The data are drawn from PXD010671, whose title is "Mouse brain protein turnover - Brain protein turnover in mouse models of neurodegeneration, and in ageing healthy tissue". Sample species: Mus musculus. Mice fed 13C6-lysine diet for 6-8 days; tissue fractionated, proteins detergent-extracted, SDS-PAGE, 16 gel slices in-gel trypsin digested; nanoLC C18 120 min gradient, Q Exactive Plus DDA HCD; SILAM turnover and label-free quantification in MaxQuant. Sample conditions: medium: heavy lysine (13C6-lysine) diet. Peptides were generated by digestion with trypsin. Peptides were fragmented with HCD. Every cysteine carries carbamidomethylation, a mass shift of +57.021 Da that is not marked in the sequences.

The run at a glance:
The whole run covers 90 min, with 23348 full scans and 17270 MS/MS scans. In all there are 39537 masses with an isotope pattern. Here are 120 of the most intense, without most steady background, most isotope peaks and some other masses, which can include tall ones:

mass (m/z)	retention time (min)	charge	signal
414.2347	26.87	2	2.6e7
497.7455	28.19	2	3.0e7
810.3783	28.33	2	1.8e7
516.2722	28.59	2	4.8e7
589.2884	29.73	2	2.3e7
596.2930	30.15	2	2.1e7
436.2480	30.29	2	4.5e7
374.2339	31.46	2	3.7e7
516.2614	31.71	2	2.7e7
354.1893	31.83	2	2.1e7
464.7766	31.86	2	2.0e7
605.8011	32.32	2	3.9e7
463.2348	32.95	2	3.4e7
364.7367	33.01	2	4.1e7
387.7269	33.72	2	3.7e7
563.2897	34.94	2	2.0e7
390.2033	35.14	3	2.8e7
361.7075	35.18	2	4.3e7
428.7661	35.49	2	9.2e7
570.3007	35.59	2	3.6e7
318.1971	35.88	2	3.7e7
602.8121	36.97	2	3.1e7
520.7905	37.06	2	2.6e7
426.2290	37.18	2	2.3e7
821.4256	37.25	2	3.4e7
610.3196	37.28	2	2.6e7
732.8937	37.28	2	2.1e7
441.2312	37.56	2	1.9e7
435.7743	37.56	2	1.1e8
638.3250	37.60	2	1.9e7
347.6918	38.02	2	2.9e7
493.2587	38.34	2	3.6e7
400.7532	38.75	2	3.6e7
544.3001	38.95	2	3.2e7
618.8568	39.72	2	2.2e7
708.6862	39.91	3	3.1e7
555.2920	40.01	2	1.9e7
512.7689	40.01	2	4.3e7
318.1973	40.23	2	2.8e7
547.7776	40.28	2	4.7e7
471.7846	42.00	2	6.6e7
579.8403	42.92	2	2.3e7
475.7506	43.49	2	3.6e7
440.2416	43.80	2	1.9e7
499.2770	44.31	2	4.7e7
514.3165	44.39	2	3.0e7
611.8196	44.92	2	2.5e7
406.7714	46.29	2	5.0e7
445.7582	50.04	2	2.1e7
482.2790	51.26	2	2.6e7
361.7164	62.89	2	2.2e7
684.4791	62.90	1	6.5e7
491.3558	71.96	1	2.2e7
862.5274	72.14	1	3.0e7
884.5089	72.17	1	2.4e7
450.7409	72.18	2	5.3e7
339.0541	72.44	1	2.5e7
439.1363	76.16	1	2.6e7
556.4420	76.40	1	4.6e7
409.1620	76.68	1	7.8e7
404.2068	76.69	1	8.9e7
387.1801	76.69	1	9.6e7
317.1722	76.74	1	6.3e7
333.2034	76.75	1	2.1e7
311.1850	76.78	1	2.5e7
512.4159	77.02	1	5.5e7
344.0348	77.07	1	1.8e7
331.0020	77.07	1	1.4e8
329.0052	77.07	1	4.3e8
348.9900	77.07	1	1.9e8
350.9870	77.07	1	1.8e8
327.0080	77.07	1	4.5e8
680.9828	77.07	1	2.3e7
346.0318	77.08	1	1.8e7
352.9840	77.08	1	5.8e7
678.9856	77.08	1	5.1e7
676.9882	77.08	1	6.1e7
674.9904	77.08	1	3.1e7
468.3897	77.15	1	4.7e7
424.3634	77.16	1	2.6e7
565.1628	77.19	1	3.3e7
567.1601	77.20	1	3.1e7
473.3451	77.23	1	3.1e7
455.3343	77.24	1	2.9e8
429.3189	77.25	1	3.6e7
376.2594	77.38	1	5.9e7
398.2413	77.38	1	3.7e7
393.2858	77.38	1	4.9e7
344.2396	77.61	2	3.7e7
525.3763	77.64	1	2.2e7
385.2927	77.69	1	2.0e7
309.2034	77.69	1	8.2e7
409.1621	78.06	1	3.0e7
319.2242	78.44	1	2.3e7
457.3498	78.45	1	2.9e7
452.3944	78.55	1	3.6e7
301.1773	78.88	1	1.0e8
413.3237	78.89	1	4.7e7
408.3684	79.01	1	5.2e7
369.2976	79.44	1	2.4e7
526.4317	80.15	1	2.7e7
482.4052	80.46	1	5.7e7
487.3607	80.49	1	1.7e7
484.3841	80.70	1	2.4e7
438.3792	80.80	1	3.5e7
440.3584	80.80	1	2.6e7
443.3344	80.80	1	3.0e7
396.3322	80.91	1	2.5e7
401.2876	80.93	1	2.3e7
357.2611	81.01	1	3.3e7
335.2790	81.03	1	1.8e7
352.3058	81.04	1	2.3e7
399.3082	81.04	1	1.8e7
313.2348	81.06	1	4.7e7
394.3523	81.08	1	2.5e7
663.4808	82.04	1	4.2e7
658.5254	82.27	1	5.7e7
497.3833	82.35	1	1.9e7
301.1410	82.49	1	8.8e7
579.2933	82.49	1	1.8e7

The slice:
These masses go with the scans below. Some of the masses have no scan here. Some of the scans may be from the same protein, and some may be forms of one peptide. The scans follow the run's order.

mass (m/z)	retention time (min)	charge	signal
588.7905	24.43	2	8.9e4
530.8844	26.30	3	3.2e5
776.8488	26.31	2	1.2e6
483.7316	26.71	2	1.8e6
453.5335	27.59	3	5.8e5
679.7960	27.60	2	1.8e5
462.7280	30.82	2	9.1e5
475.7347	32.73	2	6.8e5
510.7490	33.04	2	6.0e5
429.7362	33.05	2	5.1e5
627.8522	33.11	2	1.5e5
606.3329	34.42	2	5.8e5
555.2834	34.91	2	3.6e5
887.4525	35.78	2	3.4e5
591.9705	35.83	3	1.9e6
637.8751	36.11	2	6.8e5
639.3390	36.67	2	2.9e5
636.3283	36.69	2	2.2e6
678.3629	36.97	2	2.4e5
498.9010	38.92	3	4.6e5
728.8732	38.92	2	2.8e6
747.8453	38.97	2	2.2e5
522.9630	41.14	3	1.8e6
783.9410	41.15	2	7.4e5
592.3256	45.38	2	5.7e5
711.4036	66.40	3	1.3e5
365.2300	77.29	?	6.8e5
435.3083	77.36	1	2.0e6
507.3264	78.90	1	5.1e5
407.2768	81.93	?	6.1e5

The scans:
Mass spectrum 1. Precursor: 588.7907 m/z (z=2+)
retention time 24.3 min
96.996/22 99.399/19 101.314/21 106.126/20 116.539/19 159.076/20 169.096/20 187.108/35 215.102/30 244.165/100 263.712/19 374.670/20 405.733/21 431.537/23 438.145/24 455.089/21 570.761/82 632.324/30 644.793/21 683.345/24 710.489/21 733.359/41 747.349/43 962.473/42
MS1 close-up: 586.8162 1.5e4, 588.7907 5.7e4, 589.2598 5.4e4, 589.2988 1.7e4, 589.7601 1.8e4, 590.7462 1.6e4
Matched peaks:
| m/z | ion |
|---|---|
| 244.165 | y2 |
| 632.324 | y6 |
| 962.473 | y10 |
| 215.102 | b2 |
| 187.108 | a2 |
Matches:
  VDTGATGSTE[Methyl]PK, probability 35%
  something else, probability 65%
Source protein: G protein-regulated inducer of neurite outgrowth 1 (Gprin1, Q3UNH4), if the peptide is right

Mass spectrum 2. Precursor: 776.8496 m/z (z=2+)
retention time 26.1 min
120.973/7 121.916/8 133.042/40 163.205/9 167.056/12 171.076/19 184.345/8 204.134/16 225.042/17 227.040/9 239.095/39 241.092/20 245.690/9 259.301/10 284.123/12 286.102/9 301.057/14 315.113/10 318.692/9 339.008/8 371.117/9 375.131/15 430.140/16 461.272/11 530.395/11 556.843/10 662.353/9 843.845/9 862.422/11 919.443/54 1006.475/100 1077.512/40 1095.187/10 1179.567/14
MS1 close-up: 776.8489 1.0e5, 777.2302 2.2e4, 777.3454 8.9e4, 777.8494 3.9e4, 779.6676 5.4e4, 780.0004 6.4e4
Matched peaks:
| m/z | ion |
|---|---|
| 204.134 | y2 |
| 461.272 | y5 |
| 862.422 | y9 |
| 919.443 | y10 |
| 1006.475 | y11 |
| 1077.512 | y12 |
| 375.131 | b3 |
| 133.042 | Imm-C(cam) |
Matches:
  VDCTASGAENSGSLGK, probability 99%
Source protein: G protein-regulated inducer of neurite outgrowth 1 (Gprin1, Q3UNH4)

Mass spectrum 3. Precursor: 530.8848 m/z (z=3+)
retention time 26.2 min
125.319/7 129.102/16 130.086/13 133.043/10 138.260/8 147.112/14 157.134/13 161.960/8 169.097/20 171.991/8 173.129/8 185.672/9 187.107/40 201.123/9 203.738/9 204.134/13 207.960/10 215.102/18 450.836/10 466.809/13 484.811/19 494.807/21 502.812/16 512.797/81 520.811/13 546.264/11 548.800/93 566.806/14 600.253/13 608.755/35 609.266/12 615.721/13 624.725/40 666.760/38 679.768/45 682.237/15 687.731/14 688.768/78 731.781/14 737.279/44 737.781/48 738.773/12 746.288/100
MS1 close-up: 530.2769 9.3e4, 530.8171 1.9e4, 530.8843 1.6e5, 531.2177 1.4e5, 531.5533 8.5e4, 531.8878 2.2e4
Matched peaks:
| m/z | ion |
|---|---|
| 147.112 | y1 |
| 204.134 | y2 |
| 608.755 | y13^2 |
| 688.768 | y14^2 |
| 746.288 | y15^2 |
| 215.102 | b2 |
| 129.102 | y1-H2O |
| 130.086 | y1-NH3 |
| 600.253 | y13-NH3^2 |
| 679.768 | y14-H2O^2 |
| 737.279 | y15-H2O^2 |
| 737.781 | y15-NH3^2 |
| 187.107 | a2 |
| 173.129 | int SL-CO |
| 201.123 | int SL |
| 133.043 | Imm-C(cam) |
Matches:
  VDCTASGAENSGSLGK with a calcium ion in place of two protons (+37.947 Da) (unlocalised), probability 40%
  something else, probability 60%
Source protein: G protein-regulated inducer of neurite outgrowth 1 (Gprin1, Q3UNH4), if the peptide is right

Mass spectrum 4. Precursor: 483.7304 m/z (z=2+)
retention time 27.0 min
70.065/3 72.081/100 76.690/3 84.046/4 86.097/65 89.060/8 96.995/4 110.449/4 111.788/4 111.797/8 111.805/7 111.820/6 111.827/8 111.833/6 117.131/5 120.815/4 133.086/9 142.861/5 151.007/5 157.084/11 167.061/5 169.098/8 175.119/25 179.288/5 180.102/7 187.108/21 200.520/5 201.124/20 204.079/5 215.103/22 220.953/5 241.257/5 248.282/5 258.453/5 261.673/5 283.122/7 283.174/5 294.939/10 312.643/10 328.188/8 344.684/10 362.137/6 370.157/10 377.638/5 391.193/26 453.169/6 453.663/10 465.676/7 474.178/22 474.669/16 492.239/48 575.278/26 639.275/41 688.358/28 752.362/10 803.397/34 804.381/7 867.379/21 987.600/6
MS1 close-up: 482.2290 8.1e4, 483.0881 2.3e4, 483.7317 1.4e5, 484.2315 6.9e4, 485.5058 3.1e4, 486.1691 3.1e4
Matched peaks:
| m/z | ion |
|---|---|
| 175.119 | y1 |
| 391.193 | y3 |
| 492.239 | y4 |
| 639.275 | y5 |
| 752.362 | y6 |
| 867.379 | y7 |
| 215.103 | b2 |
| 328.188 | b3 |
| 575.278 | y5-CH4SO |
| 688.358 | y6-CH4SO |
| 187.108 | a2 |
| 72.081 | Imm-V |
| 84.046 | Imm-E-H2O |
| 86.097 | Imm-L/I |
Matches:
  VDLM[Oxidation]TSER, probability 99%
Source protein: G protein-regulated inducer of neurite outgrowth 1 (Gprin1, Q3UNH4)

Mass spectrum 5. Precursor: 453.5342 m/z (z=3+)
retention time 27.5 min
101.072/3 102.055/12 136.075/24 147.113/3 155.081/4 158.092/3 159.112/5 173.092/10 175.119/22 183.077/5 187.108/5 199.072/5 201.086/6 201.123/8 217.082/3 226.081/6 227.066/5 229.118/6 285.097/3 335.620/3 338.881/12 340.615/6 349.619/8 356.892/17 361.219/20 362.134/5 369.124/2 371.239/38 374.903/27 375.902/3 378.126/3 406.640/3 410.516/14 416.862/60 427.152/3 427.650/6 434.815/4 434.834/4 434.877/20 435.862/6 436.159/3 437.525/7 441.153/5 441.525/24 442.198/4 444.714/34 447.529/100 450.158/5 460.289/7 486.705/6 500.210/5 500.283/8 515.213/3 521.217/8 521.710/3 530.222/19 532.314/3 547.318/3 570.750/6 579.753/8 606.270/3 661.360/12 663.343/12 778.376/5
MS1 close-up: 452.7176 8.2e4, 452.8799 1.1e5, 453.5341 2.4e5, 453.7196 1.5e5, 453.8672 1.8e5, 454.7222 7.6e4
Matched peaks:
| m/z | ion |
|---|---|
| 175.119 | y1 |
| 361.219 | y3 |
| 460.289 | y4 |
| 547.318 | y5 |
| 661.360 | y7 |
| 486.705 | y10^2 |
| 530.222 | y11^2 |
| 579.753 | y12^2 |
| 410.516 | y13^3 |
| 201.086 | b2 |
| 158.092 | y1-NH3 |
| 521.217 | y11-H2O^2 |
| 521.710 | y11-NH3^2 |
| 570.750 | y12-H2O^2 |
| 606.270 | y13-H2O^2 |
| 183.077 | b2-H2O |
| 102.055 | a1 |
| 173.092 | a2 |
| 447.529 | precursor-H2O^3 |
Matches:
  EAVSSGEGGSVSVR plus a calcium ion in place of two protons (+37.947 Da), site not determined, probability 90%
Source protein: G protein-regulated inducer of neurite outgrowth 1 (Gprin1, Q3UNH4)

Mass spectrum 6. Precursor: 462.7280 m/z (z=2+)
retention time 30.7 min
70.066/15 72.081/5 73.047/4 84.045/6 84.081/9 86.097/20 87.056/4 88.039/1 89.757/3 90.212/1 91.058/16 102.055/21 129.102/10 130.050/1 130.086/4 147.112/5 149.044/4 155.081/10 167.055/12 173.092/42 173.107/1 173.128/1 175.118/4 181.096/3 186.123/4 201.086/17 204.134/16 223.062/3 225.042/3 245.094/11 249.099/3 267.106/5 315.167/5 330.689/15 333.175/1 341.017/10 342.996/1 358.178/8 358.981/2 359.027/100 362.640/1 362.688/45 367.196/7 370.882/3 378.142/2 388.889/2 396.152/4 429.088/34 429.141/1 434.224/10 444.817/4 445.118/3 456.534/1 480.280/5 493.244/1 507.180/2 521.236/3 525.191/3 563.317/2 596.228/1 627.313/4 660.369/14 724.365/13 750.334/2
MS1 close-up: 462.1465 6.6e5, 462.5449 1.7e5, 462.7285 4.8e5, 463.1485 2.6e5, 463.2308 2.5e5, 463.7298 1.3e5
Matched peaks:
| m/z | ion |
|---|---|
| 147.112 | y1 |
| 204.134 | y2 |
| 367.196 | y3 |
| 480.280 | y4 |
| 627.313 | y5 |
| 724.365 | y6 |
| 362.688 | y6^2 |
| 201.086 | b2 |
| 129.102 | y1-H2O |
| 130.086 | y1-NH3 |
| 186.123 | y2-H2O |
| 563.317 | y5-CH4SO |
| 660.369 | y6-CH4SO |
| 330.689 | y6-CH4SO^2 |
| 173.092 | a2 |
| 358.178 | int PM[Oxidation]I |
| 70.066 | Imm-P |
| 84.045 | Imm-E-H2O |
| 84.081 | Imm-K-NH3 |
| 86.097 | Imm-L/I |
| 102.055 | Imm-E |
Matches:
  AEPM[Oxidation]IYGK, probability 99%
Source protein: G protein-regulated inducer of neurite outgrowth 1 (Gprin1, Q3UNH4)

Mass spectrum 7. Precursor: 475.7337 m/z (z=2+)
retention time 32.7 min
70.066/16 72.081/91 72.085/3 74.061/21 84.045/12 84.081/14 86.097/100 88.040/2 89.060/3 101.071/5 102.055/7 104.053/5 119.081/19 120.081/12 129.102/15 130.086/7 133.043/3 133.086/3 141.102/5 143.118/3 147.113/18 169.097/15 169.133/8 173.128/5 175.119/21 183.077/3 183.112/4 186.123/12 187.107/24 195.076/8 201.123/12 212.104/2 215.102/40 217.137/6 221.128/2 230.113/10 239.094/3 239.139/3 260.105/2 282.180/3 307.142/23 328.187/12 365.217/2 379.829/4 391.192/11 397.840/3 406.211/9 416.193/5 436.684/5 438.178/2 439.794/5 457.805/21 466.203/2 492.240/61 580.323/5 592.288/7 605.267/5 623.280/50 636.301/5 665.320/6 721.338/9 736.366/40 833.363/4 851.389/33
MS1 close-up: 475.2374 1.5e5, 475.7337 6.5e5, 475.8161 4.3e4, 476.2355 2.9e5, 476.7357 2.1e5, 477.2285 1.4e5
Against scan 4, this peptide measures about 15.99 Da lighter. The peaks in common include scan 4's b2, b3, y1, y3 and y4. Moved by the same mass: scan 4's y5 to 623.280, y6 to 736.366, y7 to 851.389.
Matched peaks:
| m/z | ion |
|---|---|
| 175.119 | y1 |
| 391.192 | y3 |
| 492.240 | y4 |
| 623.280 | y5 |
| 736.366 | y6 |
| 851.389 | y7 |
| 215.102 | b2 |
| 328.187 | b3 |
| 605.267 | y5-H2O |
| 187.107 | a2 |
| 72.081 | Imm-V |
| 74.061 | Imm-T |
| 84.045 | Imm-E-H2O |
| 86.097 | Imm-L/I |
| 88.040 | Imm-D |
| 102.055 | Imm-E |
| 104.053 | Imm-M |
Matches:
  VDLMTSER, probability 99%
Source protein: G protein-regulated inducer of neurite outgrowth 1 (Gprin1, Q3UNH4)

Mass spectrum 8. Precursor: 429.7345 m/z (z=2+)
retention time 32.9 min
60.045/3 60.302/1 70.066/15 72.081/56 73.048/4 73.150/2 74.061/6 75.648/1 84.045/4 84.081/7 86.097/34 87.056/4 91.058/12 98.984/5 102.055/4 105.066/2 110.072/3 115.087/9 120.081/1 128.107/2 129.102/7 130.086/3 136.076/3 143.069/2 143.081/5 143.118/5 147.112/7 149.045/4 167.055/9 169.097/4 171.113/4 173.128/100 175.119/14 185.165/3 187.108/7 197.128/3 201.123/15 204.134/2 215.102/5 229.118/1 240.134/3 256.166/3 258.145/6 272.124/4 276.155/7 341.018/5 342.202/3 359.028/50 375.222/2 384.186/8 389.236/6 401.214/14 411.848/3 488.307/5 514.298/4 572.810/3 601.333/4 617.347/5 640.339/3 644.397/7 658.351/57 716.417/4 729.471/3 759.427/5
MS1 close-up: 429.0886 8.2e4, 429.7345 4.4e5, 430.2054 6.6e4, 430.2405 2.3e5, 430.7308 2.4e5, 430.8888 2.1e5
Matched peaks:
| m/z | ion |
|---|---|
| 175.119 | y1 |
| 401.214 | y3 |
| 514.298 | y4 |
| 601.333 | y5 |
| 658.351 | y6 |
| 201.123 | b2 |
| 258.145 | b3 |
| 384.186 | y3-NH3 |
| 640.339 | y6-H2O |
| 240.134 | b3-H2O |
| 60.045 | a1 |
| 173.128 | a2 |
| 143.118 | int IG-CO |
| 171.113 | int IG |
| 70.066 | Imm-P |
| 84.045 | Imm-E-H2O |
| 86.097 | Imm-L/I |
| 102.055 | Imm-E |
Matches:
  SIGSLPER, probability 98%
Source protein: G protein-regulated inducer of neurite outgrowth 1 (Gprin1, Q3UNH4)
Likely co-fragmented peptide: AAVELVEK, 2+, precursor 429.75. Ions: b2 143.081, y1 147.112, y2 276.155, y3 375.222, y4 488.307, y5 617.347, y6 716.417

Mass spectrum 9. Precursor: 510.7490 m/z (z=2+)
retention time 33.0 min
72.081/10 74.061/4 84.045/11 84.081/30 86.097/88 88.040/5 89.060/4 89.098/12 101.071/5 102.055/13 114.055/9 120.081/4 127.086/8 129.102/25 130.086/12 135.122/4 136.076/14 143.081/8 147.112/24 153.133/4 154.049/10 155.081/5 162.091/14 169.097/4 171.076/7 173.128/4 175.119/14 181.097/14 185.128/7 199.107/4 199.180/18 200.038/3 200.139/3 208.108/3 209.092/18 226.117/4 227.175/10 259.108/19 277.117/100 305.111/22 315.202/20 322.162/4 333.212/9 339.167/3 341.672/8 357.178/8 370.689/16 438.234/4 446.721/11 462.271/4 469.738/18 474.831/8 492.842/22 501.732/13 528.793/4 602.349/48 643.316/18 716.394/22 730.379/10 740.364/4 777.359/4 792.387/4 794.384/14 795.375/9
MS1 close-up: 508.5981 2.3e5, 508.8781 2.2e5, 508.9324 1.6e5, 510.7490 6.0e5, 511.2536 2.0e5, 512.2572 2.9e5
Matched peaks:
| m/z | ion |
|---|---|
| 147.112 | y1 |
| 315.202 | y3 |
| 462.271 | y4 |
| 795.375 | y7 |
| 446.721 | y8^2 |
| 226.117 | b2 |
| 129.102 | y1-H2O |
| 130.086 | y1-NH3 |
| 200.139 | y2-H2O |
| 777.359 | y7-H2O |
| 208.108 | b2-H2O |
| 209.092 | b2-NH3 |
| 101.071 | a1 |
| 501.732 | precursor-H2O^2 |
| 84.045 | Imm-E-H2O |
| 84.081 | Imm-K-NH3 |
| 102.055 | Imm-E |
| 120.081 | Imm-F |
Matches:
  QPEGM[Oxidation]FPAK, probability 90%
Source protein: G protein-regulated inducer of neurite outgrowth 1 (Gprin1, Q3UNH4)

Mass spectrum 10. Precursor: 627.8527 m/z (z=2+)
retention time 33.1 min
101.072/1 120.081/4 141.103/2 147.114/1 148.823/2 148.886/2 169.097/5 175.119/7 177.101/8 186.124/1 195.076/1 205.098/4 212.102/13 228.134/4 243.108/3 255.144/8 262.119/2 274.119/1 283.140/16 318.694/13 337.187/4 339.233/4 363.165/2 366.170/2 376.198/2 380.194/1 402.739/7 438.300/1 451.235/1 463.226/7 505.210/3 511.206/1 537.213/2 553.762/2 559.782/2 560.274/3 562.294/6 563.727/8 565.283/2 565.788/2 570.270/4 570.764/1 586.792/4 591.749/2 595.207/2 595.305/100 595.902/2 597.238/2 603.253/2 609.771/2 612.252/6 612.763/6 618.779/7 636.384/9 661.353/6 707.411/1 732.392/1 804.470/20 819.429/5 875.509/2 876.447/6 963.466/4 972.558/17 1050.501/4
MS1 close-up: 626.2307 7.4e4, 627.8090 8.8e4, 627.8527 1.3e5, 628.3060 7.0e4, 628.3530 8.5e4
Matched peaks:
| m/z | ion |
|---|---|
| 175.119 | y1 |
| 636.384 | y6 |
| 318.694 | y6^2 |
| 707.411 | y7 |
| 804.470 | y8 |
| 402.739 | y8^2 |
| 875.509 | y9 |
| 972.558 | y10 |
| 212.102 | b2 |
| 283.140 | b3 |
| 380.194 | b4 |
| 451.235 | b5 |
| 195.076 | b2-NH3 |
| 363.165 | b4-NH3 |
| 255.144 | a3 |
| 337.187 | int APAP |
| 101.072 | Imm-Q |
Matches:
  [Delta:H(2)C(2)]-QGAPAPAPPPAVR, probability 90%
Source protein: G protein-regulated inducer of neurite outgrowth 1 (Gprin1, Q3UNH4)

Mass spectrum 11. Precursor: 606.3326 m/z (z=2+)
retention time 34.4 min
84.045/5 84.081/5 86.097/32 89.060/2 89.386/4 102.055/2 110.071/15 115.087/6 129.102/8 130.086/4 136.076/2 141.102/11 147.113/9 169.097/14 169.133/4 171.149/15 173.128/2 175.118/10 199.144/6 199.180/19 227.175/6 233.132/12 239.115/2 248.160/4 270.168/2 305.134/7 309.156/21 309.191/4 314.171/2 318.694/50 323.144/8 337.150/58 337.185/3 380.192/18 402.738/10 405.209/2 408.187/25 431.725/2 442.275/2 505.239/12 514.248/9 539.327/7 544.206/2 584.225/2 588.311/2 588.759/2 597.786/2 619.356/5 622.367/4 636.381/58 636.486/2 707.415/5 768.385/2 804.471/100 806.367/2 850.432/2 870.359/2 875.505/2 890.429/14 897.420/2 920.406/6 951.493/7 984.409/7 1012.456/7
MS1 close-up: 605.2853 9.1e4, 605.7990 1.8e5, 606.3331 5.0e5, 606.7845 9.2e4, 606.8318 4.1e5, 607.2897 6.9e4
Against scan 10, this peptide measures about 43.04 Da lighter. Shared peaks include that scan's y1, y6, y6^2, y7, y8, y8^2 and y9. Moved by the same mass: that scan's b4 to 337.150, b5 to 408.187.
Matched peaks:
| m/z | ion |
|---|---|
| 175.118 | y1 |
| 442.275 | y4 |
| 539.327 | y5 |
| 636.381 | y6 |
| 318.694 | y6^2 |
| 707.415 | y7 |
| 804.471 | y8 |
| 402.738 | y8^2 |
| 875.505 | y9 |
| 337.150 | b4 |
| 408.187 | b5 |
| 505.239 | b6 |
| 619.356 | y6-NH3 |
| 84.045 | a1 |
| 309.156 | a4 |
| 380.192 | a5 |
| 141.102 | int AP-CO |
| 169.097 | int AP |
| 337.185 | int APAP |
Matches:
  [Gln->pyro-Glu]-QGAPAPAPPPAVR, probability 98%
Source protein: G protein-regulated inducer of neurite outgrowth 1 (Gprin1, Q3UNH4)

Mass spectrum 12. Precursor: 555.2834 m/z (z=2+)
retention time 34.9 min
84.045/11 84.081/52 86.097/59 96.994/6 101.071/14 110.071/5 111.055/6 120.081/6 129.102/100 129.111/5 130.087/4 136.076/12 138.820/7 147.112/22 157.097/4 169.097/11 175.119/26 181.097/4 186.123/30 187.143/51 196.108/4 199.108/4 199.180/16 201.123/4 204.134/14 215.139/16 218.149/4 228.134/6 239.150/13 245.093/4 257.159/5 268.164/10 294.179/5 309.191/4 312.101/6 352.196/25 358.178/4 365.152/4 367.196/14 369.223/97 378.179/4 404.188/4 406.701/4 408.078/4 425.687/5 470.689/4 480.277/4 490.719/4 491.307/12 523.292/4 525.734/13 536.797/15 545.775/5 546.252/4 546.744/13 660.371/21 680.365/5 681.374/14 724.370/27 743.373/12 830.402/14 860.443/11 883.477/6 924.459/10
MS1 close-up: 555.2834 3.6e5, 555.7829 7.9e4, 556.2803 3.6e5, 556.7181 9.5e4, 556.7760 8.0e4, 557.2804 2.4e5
Relative to scan 6, this peptide measures about 185.11 Da heavier. Recurring here: scan 6's y1, y2, y3, y4 and y6.
Matched peaks:
| m/z | ion |
|---|---|
| 147.112 | y1 |
| 204.134 | y2 |
| 367.196 | y3 |
| 480.277 | y4 |
| 724.370 | y6 |
| 186.123 | b2 |
| 257.159 | b3 |
| 743.373 | b7 |
| 129.102 | y1-H2O |
| 130.087 | y1-NH3 |
| 660.371 | y6-CH4SO |
| 860.443 | y8-CH4SO |
| 169.097 | b2-NH3 |
| 239.150 | b3-H2O |
| 358.178 | int PM[Oxidation]I |
| 84.045 | Imm-E-H2O |
| 84.081 | Imm-K-NH3 |
| 86.097 | Imm-L/I |
| 136.076 | Imm-Y |
Matches:
  GKAEPM[Oxidation]IYGK, probability 99%
Source protein: G protein-regulated inducer of neurite outgrowth 1 (Gprin1, Q3UNH4)

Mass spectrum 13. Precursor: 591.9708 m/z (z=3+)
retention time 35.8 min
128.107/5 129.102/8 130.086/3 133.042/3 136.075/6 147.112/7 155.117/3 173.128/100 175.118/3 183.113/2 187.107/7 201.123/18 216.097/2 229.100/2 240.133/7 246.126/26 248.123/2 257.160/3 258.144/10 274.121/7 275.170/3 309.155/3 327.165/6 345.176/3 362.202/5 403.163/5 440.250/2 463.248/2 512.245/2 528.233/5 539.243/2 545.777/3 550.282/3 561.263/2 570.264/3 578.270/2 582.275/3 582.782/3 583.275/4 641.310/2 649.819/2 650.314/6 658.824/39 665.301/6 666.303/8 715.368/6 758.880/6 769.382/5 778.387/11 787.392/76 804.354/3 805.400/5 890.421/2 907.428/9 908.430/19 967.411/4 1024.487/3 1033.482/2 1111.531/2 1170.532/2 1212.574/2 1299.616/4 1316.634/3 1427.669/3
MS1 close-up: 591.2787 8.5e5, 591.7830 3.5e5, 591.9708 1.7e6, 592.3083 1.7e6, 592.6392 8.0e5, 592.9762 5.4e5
Compared with scan 8, this peptide measures about 915.44 Da heavier. The peaks in common include scan 8's b2 and b3. Moved by the same mass: scan 8's y3 to 1316.634 (y12 here).
Matched peaks:
| m/z | ion |
|---|---|
| 147.112 | y1 |
| 275.170 | y2 |
| 362.202 | y3 |
| 463.248 | y4 |
| 550.282 | y5 |
| 805.400 | y8 |
| 545.777 | y10^2 |
| 1316.634 | y12 |
| 658.824 | y12^2 |
| 715.368 | y13^2 |
| 758.880 | y14^2 |
| 787.392 | y15^2 |
| 201.123 | b2 |
| 258.144 | b3 |
| 345.176 | b4 |
| 129.102 | y1-H2O |
| 130.086 | y1-NH3 |
| 257.160 | y2-H2O |
| 1299.616 | y12-NH3 |
| 649.819 | y12-H2O^2 |
| 650.314 | y12-NH3^2 |
| 778.387 | y15-H2O^2 |
| 183.113 | b2-H2O |
| 240.133 | b3-H2O |
| 327.165 | b4-H2O |
| 440.250 | b5-H2O |
| 173.128 | a2 |
| 216.097 | int SQ |
| 512.245 | int PERE |
Matches:
  SIGSLPEREPSASTSQK, probability 99%
Source protein: G protein-regulated inducer of neurite outgrowth 1 (Gprin1, Q3UNH4)
Likely co-fragmented peptide: CIELSCGSVR, 2+, precursor 590.78. Ions: y1 175.118, b2 274.121, b3 403.163, y5 578.270, y6 665.301, y8 907.428

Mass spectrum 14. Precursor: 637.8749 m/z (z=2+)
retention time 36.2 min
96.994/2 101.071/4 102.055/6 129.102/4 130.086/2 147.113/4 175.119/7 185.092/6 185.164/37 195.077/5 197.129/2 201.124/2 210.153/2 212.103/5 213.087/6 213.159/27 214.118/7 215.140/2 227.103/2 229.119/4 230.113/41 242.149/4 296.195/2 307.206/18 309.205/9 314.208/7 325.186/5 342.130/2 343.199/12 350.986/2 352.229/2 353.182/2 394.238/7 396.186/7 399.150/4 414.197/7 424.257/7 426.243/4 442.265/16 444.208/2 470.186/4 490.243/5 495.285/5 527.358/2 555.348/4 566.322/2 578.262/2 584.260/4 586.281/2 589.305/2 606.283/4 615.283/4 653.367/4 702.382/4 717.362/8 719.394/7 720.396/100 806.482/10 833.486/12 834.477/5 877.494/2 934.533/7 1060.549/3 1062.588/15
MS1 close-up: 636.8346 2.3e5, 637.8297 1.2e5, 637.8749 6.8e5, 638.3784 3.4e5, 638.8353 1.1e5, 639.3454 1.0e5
Matched peaks:
| m/z | ion |
|---|---|
| 210.153 | y2 |
| 307.206 | y3 |
| 394.238 | y4 |
| 495.285 | y5 |
| 566.322 | y6 |
| 720.396 | y8 |
| 833.486 | y9 |
| 1062.588 | y11 |
| 213.159 | b2 |
| 314.208 | b3 |
| 442.265 | b4 |
| 555.348 | b5 |
| 702.382 | y8-H2O |
| 296.195 | b3-H2O |
| 424.257 | b4-H2O |
| 185.164 | a2 |
| 185.092 | int SP |
| 197.129 | int IT-H2O |
| 212.103 | int TQ-H2O |
| 215.140 | int IT |
| 230.113 | int TQ |
| 242.149 | int QI |
| 325.186 | int ITQ-H2O |
| 343.199 | int ITQ |
| 414.197 | int PGATS |
| 101.071 | Imm-Q |
Matches:
  VITQIPGATSPGK[Label:13C(6)], probability 99%
Source protein: G protein-regulated inducer of neurite outgrowth 1 (Gprin1, Q3UNH4)

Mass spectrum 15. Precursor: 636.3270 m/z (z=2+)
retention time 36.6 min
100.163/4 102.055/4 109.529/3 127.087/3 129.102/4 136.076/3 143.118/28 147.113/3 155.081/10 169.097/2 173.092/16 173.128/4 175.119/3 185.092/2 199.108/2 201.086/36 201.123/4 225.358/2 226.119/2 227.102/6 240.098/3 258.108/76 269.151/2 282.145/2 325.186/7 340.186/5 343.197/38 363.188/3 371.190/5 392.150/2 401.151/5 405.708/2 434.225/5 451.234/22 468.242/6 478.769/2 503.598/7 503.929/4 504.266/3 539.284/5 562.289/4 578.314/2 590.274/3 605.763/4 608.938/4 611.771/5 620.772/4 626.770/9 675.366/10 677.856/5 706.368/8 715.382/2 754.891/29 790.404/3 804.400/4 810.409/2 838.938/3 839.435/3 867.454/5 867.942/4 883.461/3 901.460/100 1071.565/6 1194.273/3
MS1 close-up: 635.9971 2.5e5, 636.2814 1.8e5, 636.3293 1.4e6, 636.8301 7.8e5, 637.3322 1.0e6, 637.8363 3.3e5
Matched peaks:
| m/z | ion |
|---|---|
| 147.113 | y1 |
| 363.188 | y3 |
| 434.225 | y4 |
| 675.366 | y6 |
| 804.400 | y7 |
| 901.460 | y8 |
| 451.234 | y8^2 |
| 1071.565 | y10 |
| 201.086 | b2 |
| 258.108 | b3 |
| 371.190 | b4 |
| 468.242 | b5 |
| 129.102 | y1-H2O |
| 240.098 | b3-H2O |
| 173.092 | a2 |
| 343.197 | a4 |
| 199.108 | int PE-CO |
| 227.102 | int PE |
| 340.186 | int IPE |
| 539.284 | int PELQA |
| 102.055 | Imm-E |
Matches:
  AEGIPELQASEK, probability 99%
Source protein: G protein-regulated inducer of neurite outgrowth 1 (Gprin1, Q3UNH4)

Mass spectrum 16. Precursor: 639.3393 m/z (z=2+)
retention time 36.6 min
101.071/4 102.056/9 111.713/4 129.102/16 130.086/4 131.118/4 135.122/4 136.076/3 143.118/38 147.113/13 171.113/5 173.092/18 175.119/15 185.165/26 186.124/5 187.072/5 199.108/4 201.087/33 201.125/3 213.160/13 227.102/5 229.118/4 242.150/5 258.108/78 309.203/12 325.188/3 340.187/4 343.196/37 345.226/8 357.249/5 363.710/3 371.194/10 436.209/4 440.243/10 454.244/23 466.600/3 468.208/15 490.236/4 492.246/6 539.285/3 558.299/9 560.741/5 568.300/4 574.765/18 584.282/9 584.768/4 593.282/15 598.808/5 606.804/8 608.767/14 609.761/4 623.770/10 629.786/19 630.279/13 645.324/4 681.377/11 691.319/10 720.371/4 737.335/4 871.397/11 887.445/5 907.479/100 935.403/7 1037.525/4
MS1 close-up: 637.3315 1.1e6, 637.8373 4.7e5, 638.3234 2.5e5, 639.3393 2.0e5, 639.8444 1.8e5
Relative to scan 15, the neutral mass is about 6.02 Da heavier. The peaks in common include that scan's b2, b3 and b4. Shifted by that mass, divided by the ion's charge: that scan's y4 to 440.243, y8 to 907.479, y8^2 to 454.244.
Matched peaks:
| m/z | ion |
|---|---|
| 440.243 | y4 |
| 568.300 | y5 |
| 907.479 | y8 |
| 454.244 | y8^2 |
| 201.087 | b2 |
| 258.108 | b3 |
| 371.194 | b4 |
| 135.122 | y1-H2O |
| 173.092 | a2 |
| 343.196 | a4 |
| 340.187 | int IPE |
| 101.071 | Imm-Q |
| 102.056 | Imm-E |
Matches:
  AEGIPELQASEK[Label:13C(6)], probability 99%
Source protein: G protein-regulated inducer of neurite outgrowth 1 (Gprin1, Q3UNH4)

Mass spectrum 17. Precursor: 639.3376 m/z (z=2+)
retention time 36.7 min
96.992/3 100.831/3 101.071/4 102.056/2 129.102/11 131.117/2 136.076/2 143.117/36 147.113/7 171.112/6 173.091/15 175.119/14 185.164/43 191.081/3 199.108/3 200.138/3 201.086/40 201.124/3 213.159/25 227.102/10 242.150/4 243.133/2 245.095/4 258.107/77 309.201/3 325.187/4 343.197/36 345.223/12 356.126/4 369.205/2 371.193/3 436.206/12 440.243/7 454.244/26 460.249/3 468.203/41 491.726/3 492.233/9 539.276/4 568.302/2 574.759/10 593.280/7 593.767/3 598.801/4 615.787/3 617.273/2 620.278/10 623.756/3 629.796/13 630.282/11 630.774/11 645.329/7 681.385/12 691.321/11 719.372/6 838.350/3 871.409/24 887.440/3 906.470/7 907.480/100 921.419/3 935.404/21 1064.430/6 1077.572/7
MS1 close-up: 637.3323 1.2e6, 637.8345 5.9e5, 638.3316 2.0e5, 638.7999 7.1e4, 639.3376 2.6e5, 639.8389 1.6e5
The same precursor as scan 16 and at about the same time. The peaks in common include scan 16's b2, b3, b4, y4, y5, y8 and y8^2.
Matched peaks:
| m/z | ion |
|---|---|
| 369.205 | y3 |
| 440.243 | y4 |
| 568.302 | y5 |
| 681.385 | y6 |
| 907.480 | y8 |
| 454.244 | y8^2 |
| 201.086 | b2 |
| 258.107 | b3 |
| 371.193 | b4 |
| 173.091 | a2 |
| 343.197 | a4 |
| 101.071 | Imm-Q |
| 102.056 | Imm-E |
Matches:
  AEGIPELQASEK[Label:13C(6)], probability 99%
Source protein: G protein-regulated inducer of neurite outgrowth 1 (Gprin1, Q3UNH4)

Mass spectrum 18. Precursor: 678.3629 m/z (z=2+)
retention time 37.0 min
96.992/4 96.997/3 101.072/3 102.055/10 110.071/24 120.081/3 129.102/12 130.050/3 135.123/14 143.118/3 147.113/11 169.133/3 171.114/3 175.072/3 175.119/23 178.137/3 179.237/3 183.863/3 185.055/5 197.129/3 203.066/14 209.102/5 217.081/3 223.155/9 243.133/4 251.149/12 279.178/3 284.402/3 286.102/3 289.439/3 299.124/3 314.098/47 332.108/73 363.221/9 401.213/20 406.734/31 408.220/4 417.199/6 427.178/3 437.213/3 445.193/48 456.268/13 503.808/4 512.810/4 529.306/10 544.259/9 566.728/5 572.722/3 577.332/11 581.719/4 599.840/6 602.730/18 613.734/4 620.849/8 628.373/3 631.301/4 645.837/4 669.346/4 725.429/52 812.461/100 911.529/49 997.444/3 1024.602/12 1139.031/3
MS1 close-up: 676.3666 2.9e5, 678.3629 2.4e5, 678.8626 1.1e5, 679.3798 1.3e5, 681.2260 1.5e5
Matched peaks:
| m/z | ion |
|---|---|
| 175.119 | y1 |
| 401.213 | y3 |
| 529.306 | y4 |
| 628.373 | y5 |
| 725.429 | y6 |
| 363.221 | y6^2 |
| 812.461 | y7 |
| 406.734 | y7^2 |
| 911.529 | y8 |
| 456.268 | y8^2 |
| 512.810 | y9^2 |
| 577.332 | y10^2 |
| 620.849 | y11^2 |
| 203.066 | b2 |
| 332.108 | b3 |
| 445.193 | b4 |
| 544.259 | b5 |
| 503.808 | y9-H2O^2 |
| 185.055 | b2-H2O |
| 314.098 | b3-H2O |
| 427.178 | b4-H2O |
| 175.072 | a2 |
| 417.199 | a4 |
| 169.133 | int PV-CO |
| 197.129 | int PV |
| 217.081 | int SE |
| 243.133 | int EL |
| 102.055 | Imm-E |
Matches:
  N[Deamidated]SELVSPVKPER, probability 99%
Source protein: G protein-regulated inducer of neurite outgrowth 1 (Gprin1, Q3UNH4)

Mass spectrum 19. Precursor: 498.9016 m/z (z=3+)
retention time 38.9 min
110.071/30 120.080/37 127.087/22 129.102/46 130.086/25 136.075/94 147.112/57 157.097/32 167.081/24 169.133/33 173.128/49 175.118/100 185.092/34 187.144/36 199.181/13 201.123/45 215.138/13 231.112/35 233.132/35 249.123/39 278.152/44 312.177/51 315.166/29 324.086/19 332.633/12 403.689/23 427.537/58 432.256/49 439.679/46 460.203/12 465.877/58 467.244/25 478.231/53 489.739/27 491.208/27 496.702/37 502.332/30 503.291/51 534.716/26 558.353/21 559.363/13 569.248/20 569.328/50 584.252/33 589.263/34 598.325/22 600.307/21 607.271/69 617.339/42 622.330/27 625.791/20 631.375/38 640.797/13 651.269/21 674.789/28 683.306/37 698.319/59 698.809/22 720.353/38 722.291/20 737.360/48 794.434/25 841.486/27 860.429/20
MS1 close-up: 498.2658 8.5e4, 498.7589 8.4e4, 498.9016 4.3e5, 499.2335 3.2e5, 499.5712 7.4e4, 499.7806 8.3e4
Matched peaks:
| m/z | ion |
|---|---|
| 175.118 | y1 |
| 432.256 | y4 |
| 503.291 | y5 |
| 617.339 | y6 |
| 491.208 | y10^2 |
| 534.716 | y11^2 |
| 584.252 | y12^2 |
| 640.797 | y13^2 |
| 427.537 | y13^3 |
| 698.319 | y14^2 |
| 465.877 | y14^3 |
| 600.307 | y6-NH3 |
Matches:
  VDIVSPGGDNAGSLR plus a calcium ion in place of two protons (+37.947 Da), site not determined, probability 90%
Source protein: G protein-regulated inducer of neurite outgrowth 1 (Gprin1, Q3UNH4)

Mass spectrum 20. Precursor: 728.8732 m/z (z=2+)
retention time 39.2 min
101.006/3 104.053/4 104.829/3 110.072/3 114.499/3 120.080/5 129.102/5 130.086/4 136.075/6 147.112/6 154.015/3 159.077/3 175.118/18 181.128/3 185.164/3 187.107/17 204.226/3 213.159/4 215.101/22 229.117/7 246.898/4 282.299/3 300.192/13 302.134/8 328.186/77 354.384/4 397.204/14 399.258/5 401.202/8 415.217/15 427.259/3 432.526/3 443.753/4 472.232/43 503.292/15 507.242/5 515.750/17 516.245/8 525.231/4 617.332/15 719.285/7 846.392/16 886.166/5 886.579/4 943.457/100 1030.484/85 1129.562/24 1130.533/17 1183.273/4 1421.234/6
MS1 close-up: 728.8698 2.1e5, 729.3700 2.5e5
Compared with scan 19, the neutral mass is about 37.95 Da lighter. Recurring here: scan 19's y1, y5 and y6. Moved by the same mass, divided by the ion's charge: that scan's y10^2 to 472.232, y11^2 to 515.750.
Matched peaks:
| m/z | ion |
|---|---|
| 175.118 | y1 |
| 503.292 | y5 |
| 617.332 | y6 |
| 846.392 | y9 |
| 943.457 | y10 |
| 472.232 | y10^2 |
| 1030.484 | y11 |
| 515.750 | y11^2 |
| 1129.562 | y12 |
| 215.101 | b2 |
| 328.186 | b3 |
| 427.259 | b4 |
| 507.242 | y11-NH3^2 |
| 187.107 | a2 |
| 300.192 | a3 |
| 399.258 | a4 |
| 185.164 | int IV-CO |
| 213.159 | int IV |
| 229.117 | int DI |
| 415.217 | int DIVS |
Matches:
  VDIVSPGGDNAGSLR, probability 99%
Source protein: G protein-regulated inducer of neurite outgrowth 1 (Gprin1, Q3UNH4)

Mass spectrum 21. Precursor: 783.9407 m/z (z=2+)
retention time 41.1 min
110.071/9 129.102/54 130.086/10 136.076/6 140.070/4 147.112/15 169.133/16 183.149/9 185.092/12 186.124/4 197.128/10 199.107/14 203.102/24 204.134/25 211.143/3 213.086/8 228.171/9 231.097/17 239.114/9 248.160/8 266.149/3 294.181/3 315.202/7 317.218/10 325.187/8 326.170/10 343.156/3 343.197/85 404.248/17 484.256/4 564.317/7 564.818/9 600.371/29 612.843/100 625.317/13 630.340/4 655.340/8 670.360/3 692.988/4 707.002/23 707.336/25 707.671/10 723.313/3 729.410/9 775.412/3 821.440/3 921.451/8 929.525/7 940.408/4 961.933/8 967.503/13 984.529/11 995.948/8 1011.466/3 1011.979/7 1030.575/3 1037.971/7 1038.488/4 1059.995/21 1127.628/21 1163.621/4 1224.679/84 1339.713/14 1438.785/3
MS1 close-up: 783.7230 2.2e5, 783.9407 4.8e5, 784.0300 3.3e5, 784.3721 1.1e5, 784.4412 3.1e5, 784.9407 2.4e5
Matched peaks:
| m/z | ion |
|---|---|
| 147.112 | y1 |
| 204.134 | y2 |
| 317.218 | y3 |
| 404.248 | y4 |
| 600.371 | y6 |
| 729.410 | y7 |
| 929.525 | y9 |
| 1030.575 | y10 |
| 1127.628 | y11 |
| 564.317 | y11^2 |
| 1224.679 | y12 |
| 612.843 | y12^2 |
| 1339.713 | y13 |
| 670.360 | y13^2 |
| 1438.785 | y14 |
| 228.171 | b2 |
| 343.197 | b3 |
| 967.503 | b9 |
| 484.256 | b9^2 |
| 1163.621 | b11 |
| 129.102 | y1-H2O |
| 130.086 | y1-NH3 |
| 186.124 | y2-H2O |
| 211.143 | b2-NH3 |
| 325.187 | b3-H2O |
| 326.170 | b3-NH3 |
| 821.440 | b8-NH3 |
| 315.202 | a3 |
| 169.133 | int PV-CO |
| 185.092 | int DP-CO |
| 197.128 | int PV |
| 199.107 | int PT |
| 203.102 | int TT |
| 213.086 | int DP |
| 625.317 | int PPTTVE |
| 564.818 | y11^2 13C |
Matches:
  KVDPPTTVEPVSLGK, probability 99%
Source protein: G protein-regulated inducer of neurite outgrowth 1 (Gprin1, Q3UNH4)

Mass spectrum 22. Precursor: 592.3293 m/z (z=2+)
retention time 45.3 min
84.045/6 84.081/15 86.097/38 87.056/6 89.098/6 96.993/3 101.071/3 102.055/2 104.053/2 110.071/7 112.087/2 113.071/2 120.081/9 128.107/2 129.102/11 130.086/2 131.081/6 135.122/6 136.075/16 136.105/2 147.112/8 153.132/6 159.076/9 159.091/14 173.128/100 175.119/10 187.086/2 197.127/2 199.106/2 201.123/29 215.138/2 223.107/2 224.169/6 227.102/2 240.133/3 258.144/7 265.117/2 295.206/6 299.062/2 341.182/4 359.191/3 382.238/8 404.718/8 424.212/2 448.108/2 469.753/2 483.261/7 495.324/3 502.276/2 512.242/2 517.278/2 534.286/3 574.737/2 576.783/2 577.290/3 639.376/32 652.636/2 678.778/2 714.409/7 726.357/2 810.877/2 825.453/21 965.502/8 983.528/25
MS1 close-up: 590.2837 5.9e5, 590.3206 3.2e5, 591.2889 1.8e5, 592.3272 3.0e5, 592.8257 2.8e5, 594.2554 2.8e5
Matched peaks:
| m/z | ion |
|---|---|
| 153.132 | y1 |
| 224.169 | y2 |
| 295.206 | y3 |
| 382.238 | y4 |
| 495.324 | y5 |
| 639.376 | y7 |
| 825.453 | y8 |
| 983.528 | y10 |
| 201.123 | b2 |
| 258.144 | b3 |
| 359.191 | b4 |
| 135.122 | y1-H2O |
| 136.105 | y1-NH3 |
| 404.718 | y8-NH3^2 |
| 483.261 | y10-H2O^2 |
| 240.133 | b3-H2O |
| 341.182 | b4-H2O |
| 173.128 | a2 |
| 131.081 | int GT-CO |
| 159.076 | int GT |
| 86.097 | Imm-L/I |
| 159.091 | Imm-W |
Matches:
  SLGTWGSLSAAK[Label:13C(6)], probability 99%
Source protein: G protein-regulated inducer of neurite outgrowth 1 (Gprin1, Q3UNH4)

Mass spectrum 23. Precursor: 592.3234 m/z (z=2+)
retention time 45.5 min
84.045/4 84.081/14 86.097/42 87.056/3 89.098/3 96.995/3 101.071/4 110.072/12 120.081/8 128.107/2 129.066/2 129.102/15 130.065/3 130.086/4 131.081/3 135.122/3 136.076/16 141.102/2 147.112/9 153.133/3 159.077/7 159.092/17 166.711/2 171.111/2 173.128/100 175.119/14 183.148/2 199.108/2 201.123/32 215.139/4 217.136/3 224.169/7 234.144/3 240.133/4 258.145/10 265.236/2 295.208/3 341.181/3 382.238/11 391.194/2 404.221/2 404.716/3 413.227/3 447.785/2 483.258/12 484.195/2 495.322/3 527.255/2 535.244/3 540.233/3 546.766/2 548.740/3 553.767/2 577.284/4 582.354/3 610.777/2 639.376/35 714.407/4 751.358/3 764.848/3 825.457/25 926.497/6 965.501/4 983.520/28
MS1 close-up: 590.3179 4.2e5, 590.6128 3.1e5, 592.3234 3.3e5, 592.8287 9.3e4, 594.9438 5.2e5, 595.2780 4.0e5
The same precursor as scan 22 and at about the same time. The peaks in common include scan 22's y1, y2, y3, y4, y5, y7, y8 and y10.
Matched peaks:
| m/z | ion |
|---|---|
| 153.133 | y1 |
| 224.169 | y2 |
| 295.208 | y3 |
| 382.238 | y4 |
| 495.322 | y5 |
| 582.354 | y6 |
| 639.376 | y7 |
| 825.457 | y8 |
| 413.227 | y8^2 |
| 926.497 | y9 |
| 983.520 | y10 |
| 201.123 | b2 |
| 258.145 | b3 |
| 135.122 | y1-H2O |
| 404.221 | y8-H2O^2 |
| 404.716 | y8-NH3^2 |
| 965.501 | y10-H2O |
| 483.258 | y10-H2O^2 |
| 240.133 | b3-H2O |
| 341.181 | b4-H2O |
| 527.255 | b5-H2O |
| 173.128 | a2 |
| 131.081 | int GT-CO |
| 159.077 | int GT |
| 171.111 | int LG |
| 86.097 | Imm-L/I |
| 159.092 | Imm-W |
Matches:
  SLGTWGSLSAAK[Label:13C(6)], probability 99%
Source protein: G protein-regulated inducer of neurite outgrowth 1 (Gprin1, Q3UNH4)

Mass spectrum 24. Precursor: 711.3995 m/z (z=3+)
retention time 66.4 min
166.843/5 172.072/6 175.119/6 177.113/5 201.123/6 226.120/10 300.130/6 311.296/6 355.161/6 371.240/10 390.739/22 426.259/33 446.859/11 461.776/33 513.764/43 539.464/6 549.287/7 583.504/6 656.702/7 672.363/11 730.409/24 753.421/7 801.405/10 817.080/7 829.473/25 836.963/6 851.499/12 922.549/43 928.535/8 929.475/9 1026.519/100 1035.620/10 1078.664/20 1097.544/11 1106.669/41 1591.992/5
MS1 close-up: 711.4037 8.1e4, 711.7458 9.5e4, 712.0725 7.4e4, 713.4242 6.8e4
Matched peaks:
| m/z | ion |
|---|---|
| 175.119 | y1 |
| 371.240 | y3 |
| 672.363 | y6 |
| 801.405 | y7 |
| 929.475 | y8 |
| 1026.519 | y9 |
| 513.764 | y9^2 |
| 1097.544 | y10 |
| 549.287 | y10^2 |
| 390.739 | b8^2 |
| 851.499 | b9 |
| 426.259 | b9^2 |
| 922.549 | b10 |
| 461.776 | b10^2 |
| 1035.620 | b11 |
| 1106.669 | b12 |
| 226.120 | int PQ |
| 355.161 | int PQE |
Matches:
  VRPGSVLAAALAPQEATEPVR, probability 99%
Source protein: G protein-regulated inducer of neurite outgrowth 1 (Gprin1, Q3UNH4)

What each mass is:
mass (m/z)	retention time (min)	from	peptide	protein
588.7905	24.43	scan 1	VDTGATGSTE[Methyl]PK (only a guess)	Gprin1, if the peptide is right
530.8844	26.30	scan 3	VDCTASGAENSGSLGK, carrying a calcium ion in place of two protons (+37.947 Da) at an undetermined site (only a guess)	Gprin1, if the peptide is right
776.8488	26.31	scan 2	VDCTASGAENSGSLGK	Gprin1
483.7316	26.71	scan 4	VDLM[Oxidation]TSER	Gprin1
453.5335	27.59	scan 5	EAVSSGEGGSVSVR with a calcium ion in place of two protons (+37.947 Da); the site is not settled	Gprin1
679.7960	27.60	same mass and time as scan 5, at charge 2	EAVSSGEGGSVSVR, carrying a calcium ion in place of two protons (+37.947 Da) at an undetermined site	Gprin1
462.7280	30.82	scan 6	AEPM[Oxidation]IYGK	Gprin1
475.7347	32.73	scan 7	VDLMTSER	Gprin1
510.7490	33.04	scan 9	QPEGM[Oxidation]FPAK	Gprin1
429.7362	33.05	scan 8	SIGSLPER	Gprin1
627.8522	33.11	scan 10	[Delta:H(2)C(2)]-QGAPAPAPPPAVR	Gprin1
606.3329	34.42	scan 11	[Gln->pyro-Glu]-QGAPAPAPPPAVR	Gprin1
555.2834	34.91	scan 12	GKAEPM[Oxidation]IYGK	Gprin1
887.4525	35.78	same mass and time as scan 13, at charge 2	SIGSLPEREPSASTSQK	Gprin1
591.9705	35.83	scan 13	SIGSLPEREPSASTSQK	Gprin1
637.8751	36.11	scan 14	VITQIPGATSPGK[Label:13C(6)]	Gprin1
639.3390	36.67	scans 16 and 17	AEGIPELQASEK[Label:13C(6)]	Gprin1
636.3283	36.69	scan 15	AEGIPELQASEK	Gprin1
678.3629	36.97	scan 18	N[Deamidated]SELVSPVKPER	Gprin1
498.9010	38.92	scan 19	VDIVSPGGDNAGSLR + a calcium ion in place of two protons (+37.947 Da) (site open)	Gprin1
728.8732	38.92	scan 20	VDIVSPGGDNAGSLR	Gprin1
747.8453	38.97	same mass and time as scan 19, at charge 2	VDIVSPGGDNAGSLR + a calcium ion in place of two protons (+37.947 Da) (site open)	Gprin1
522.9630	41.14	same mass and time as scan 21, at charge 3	KVDPPTTVEPVSLGK	Gprin1
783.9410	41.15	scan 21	KVDPPTTVEPVSLGK	Gprin1
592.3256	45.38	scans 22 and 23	SLGTWGSLSAAK[Label:13C(6)]	Gprin1
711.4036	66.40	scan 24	VRPGSVLAAALAPQEATEPVR	Gprin1
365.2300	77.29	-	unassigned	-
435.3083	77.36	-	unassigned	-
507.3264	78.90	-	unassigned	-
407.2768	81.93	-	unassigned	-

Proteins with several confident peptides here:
- Scans 2, 4, 5, 6, 7, 8, 9, 10, 11, 12, 13, 14, 15, 16, 17, 18, 19, 20, 21, 22, 23 and 24: 16 peptides of G protein-regulated inducer of neurite outgrowth 1 (Gprin1, Q3UNH4). These scans cover residues 136-145, 154-169, 178-192, 312-325, 334-342, 364-375, 440-451, 523-542, 567-579, 601-615, 665-681, 813-833 and 874-886 of its 932 residues. Scans 1 and 3 may belong here too.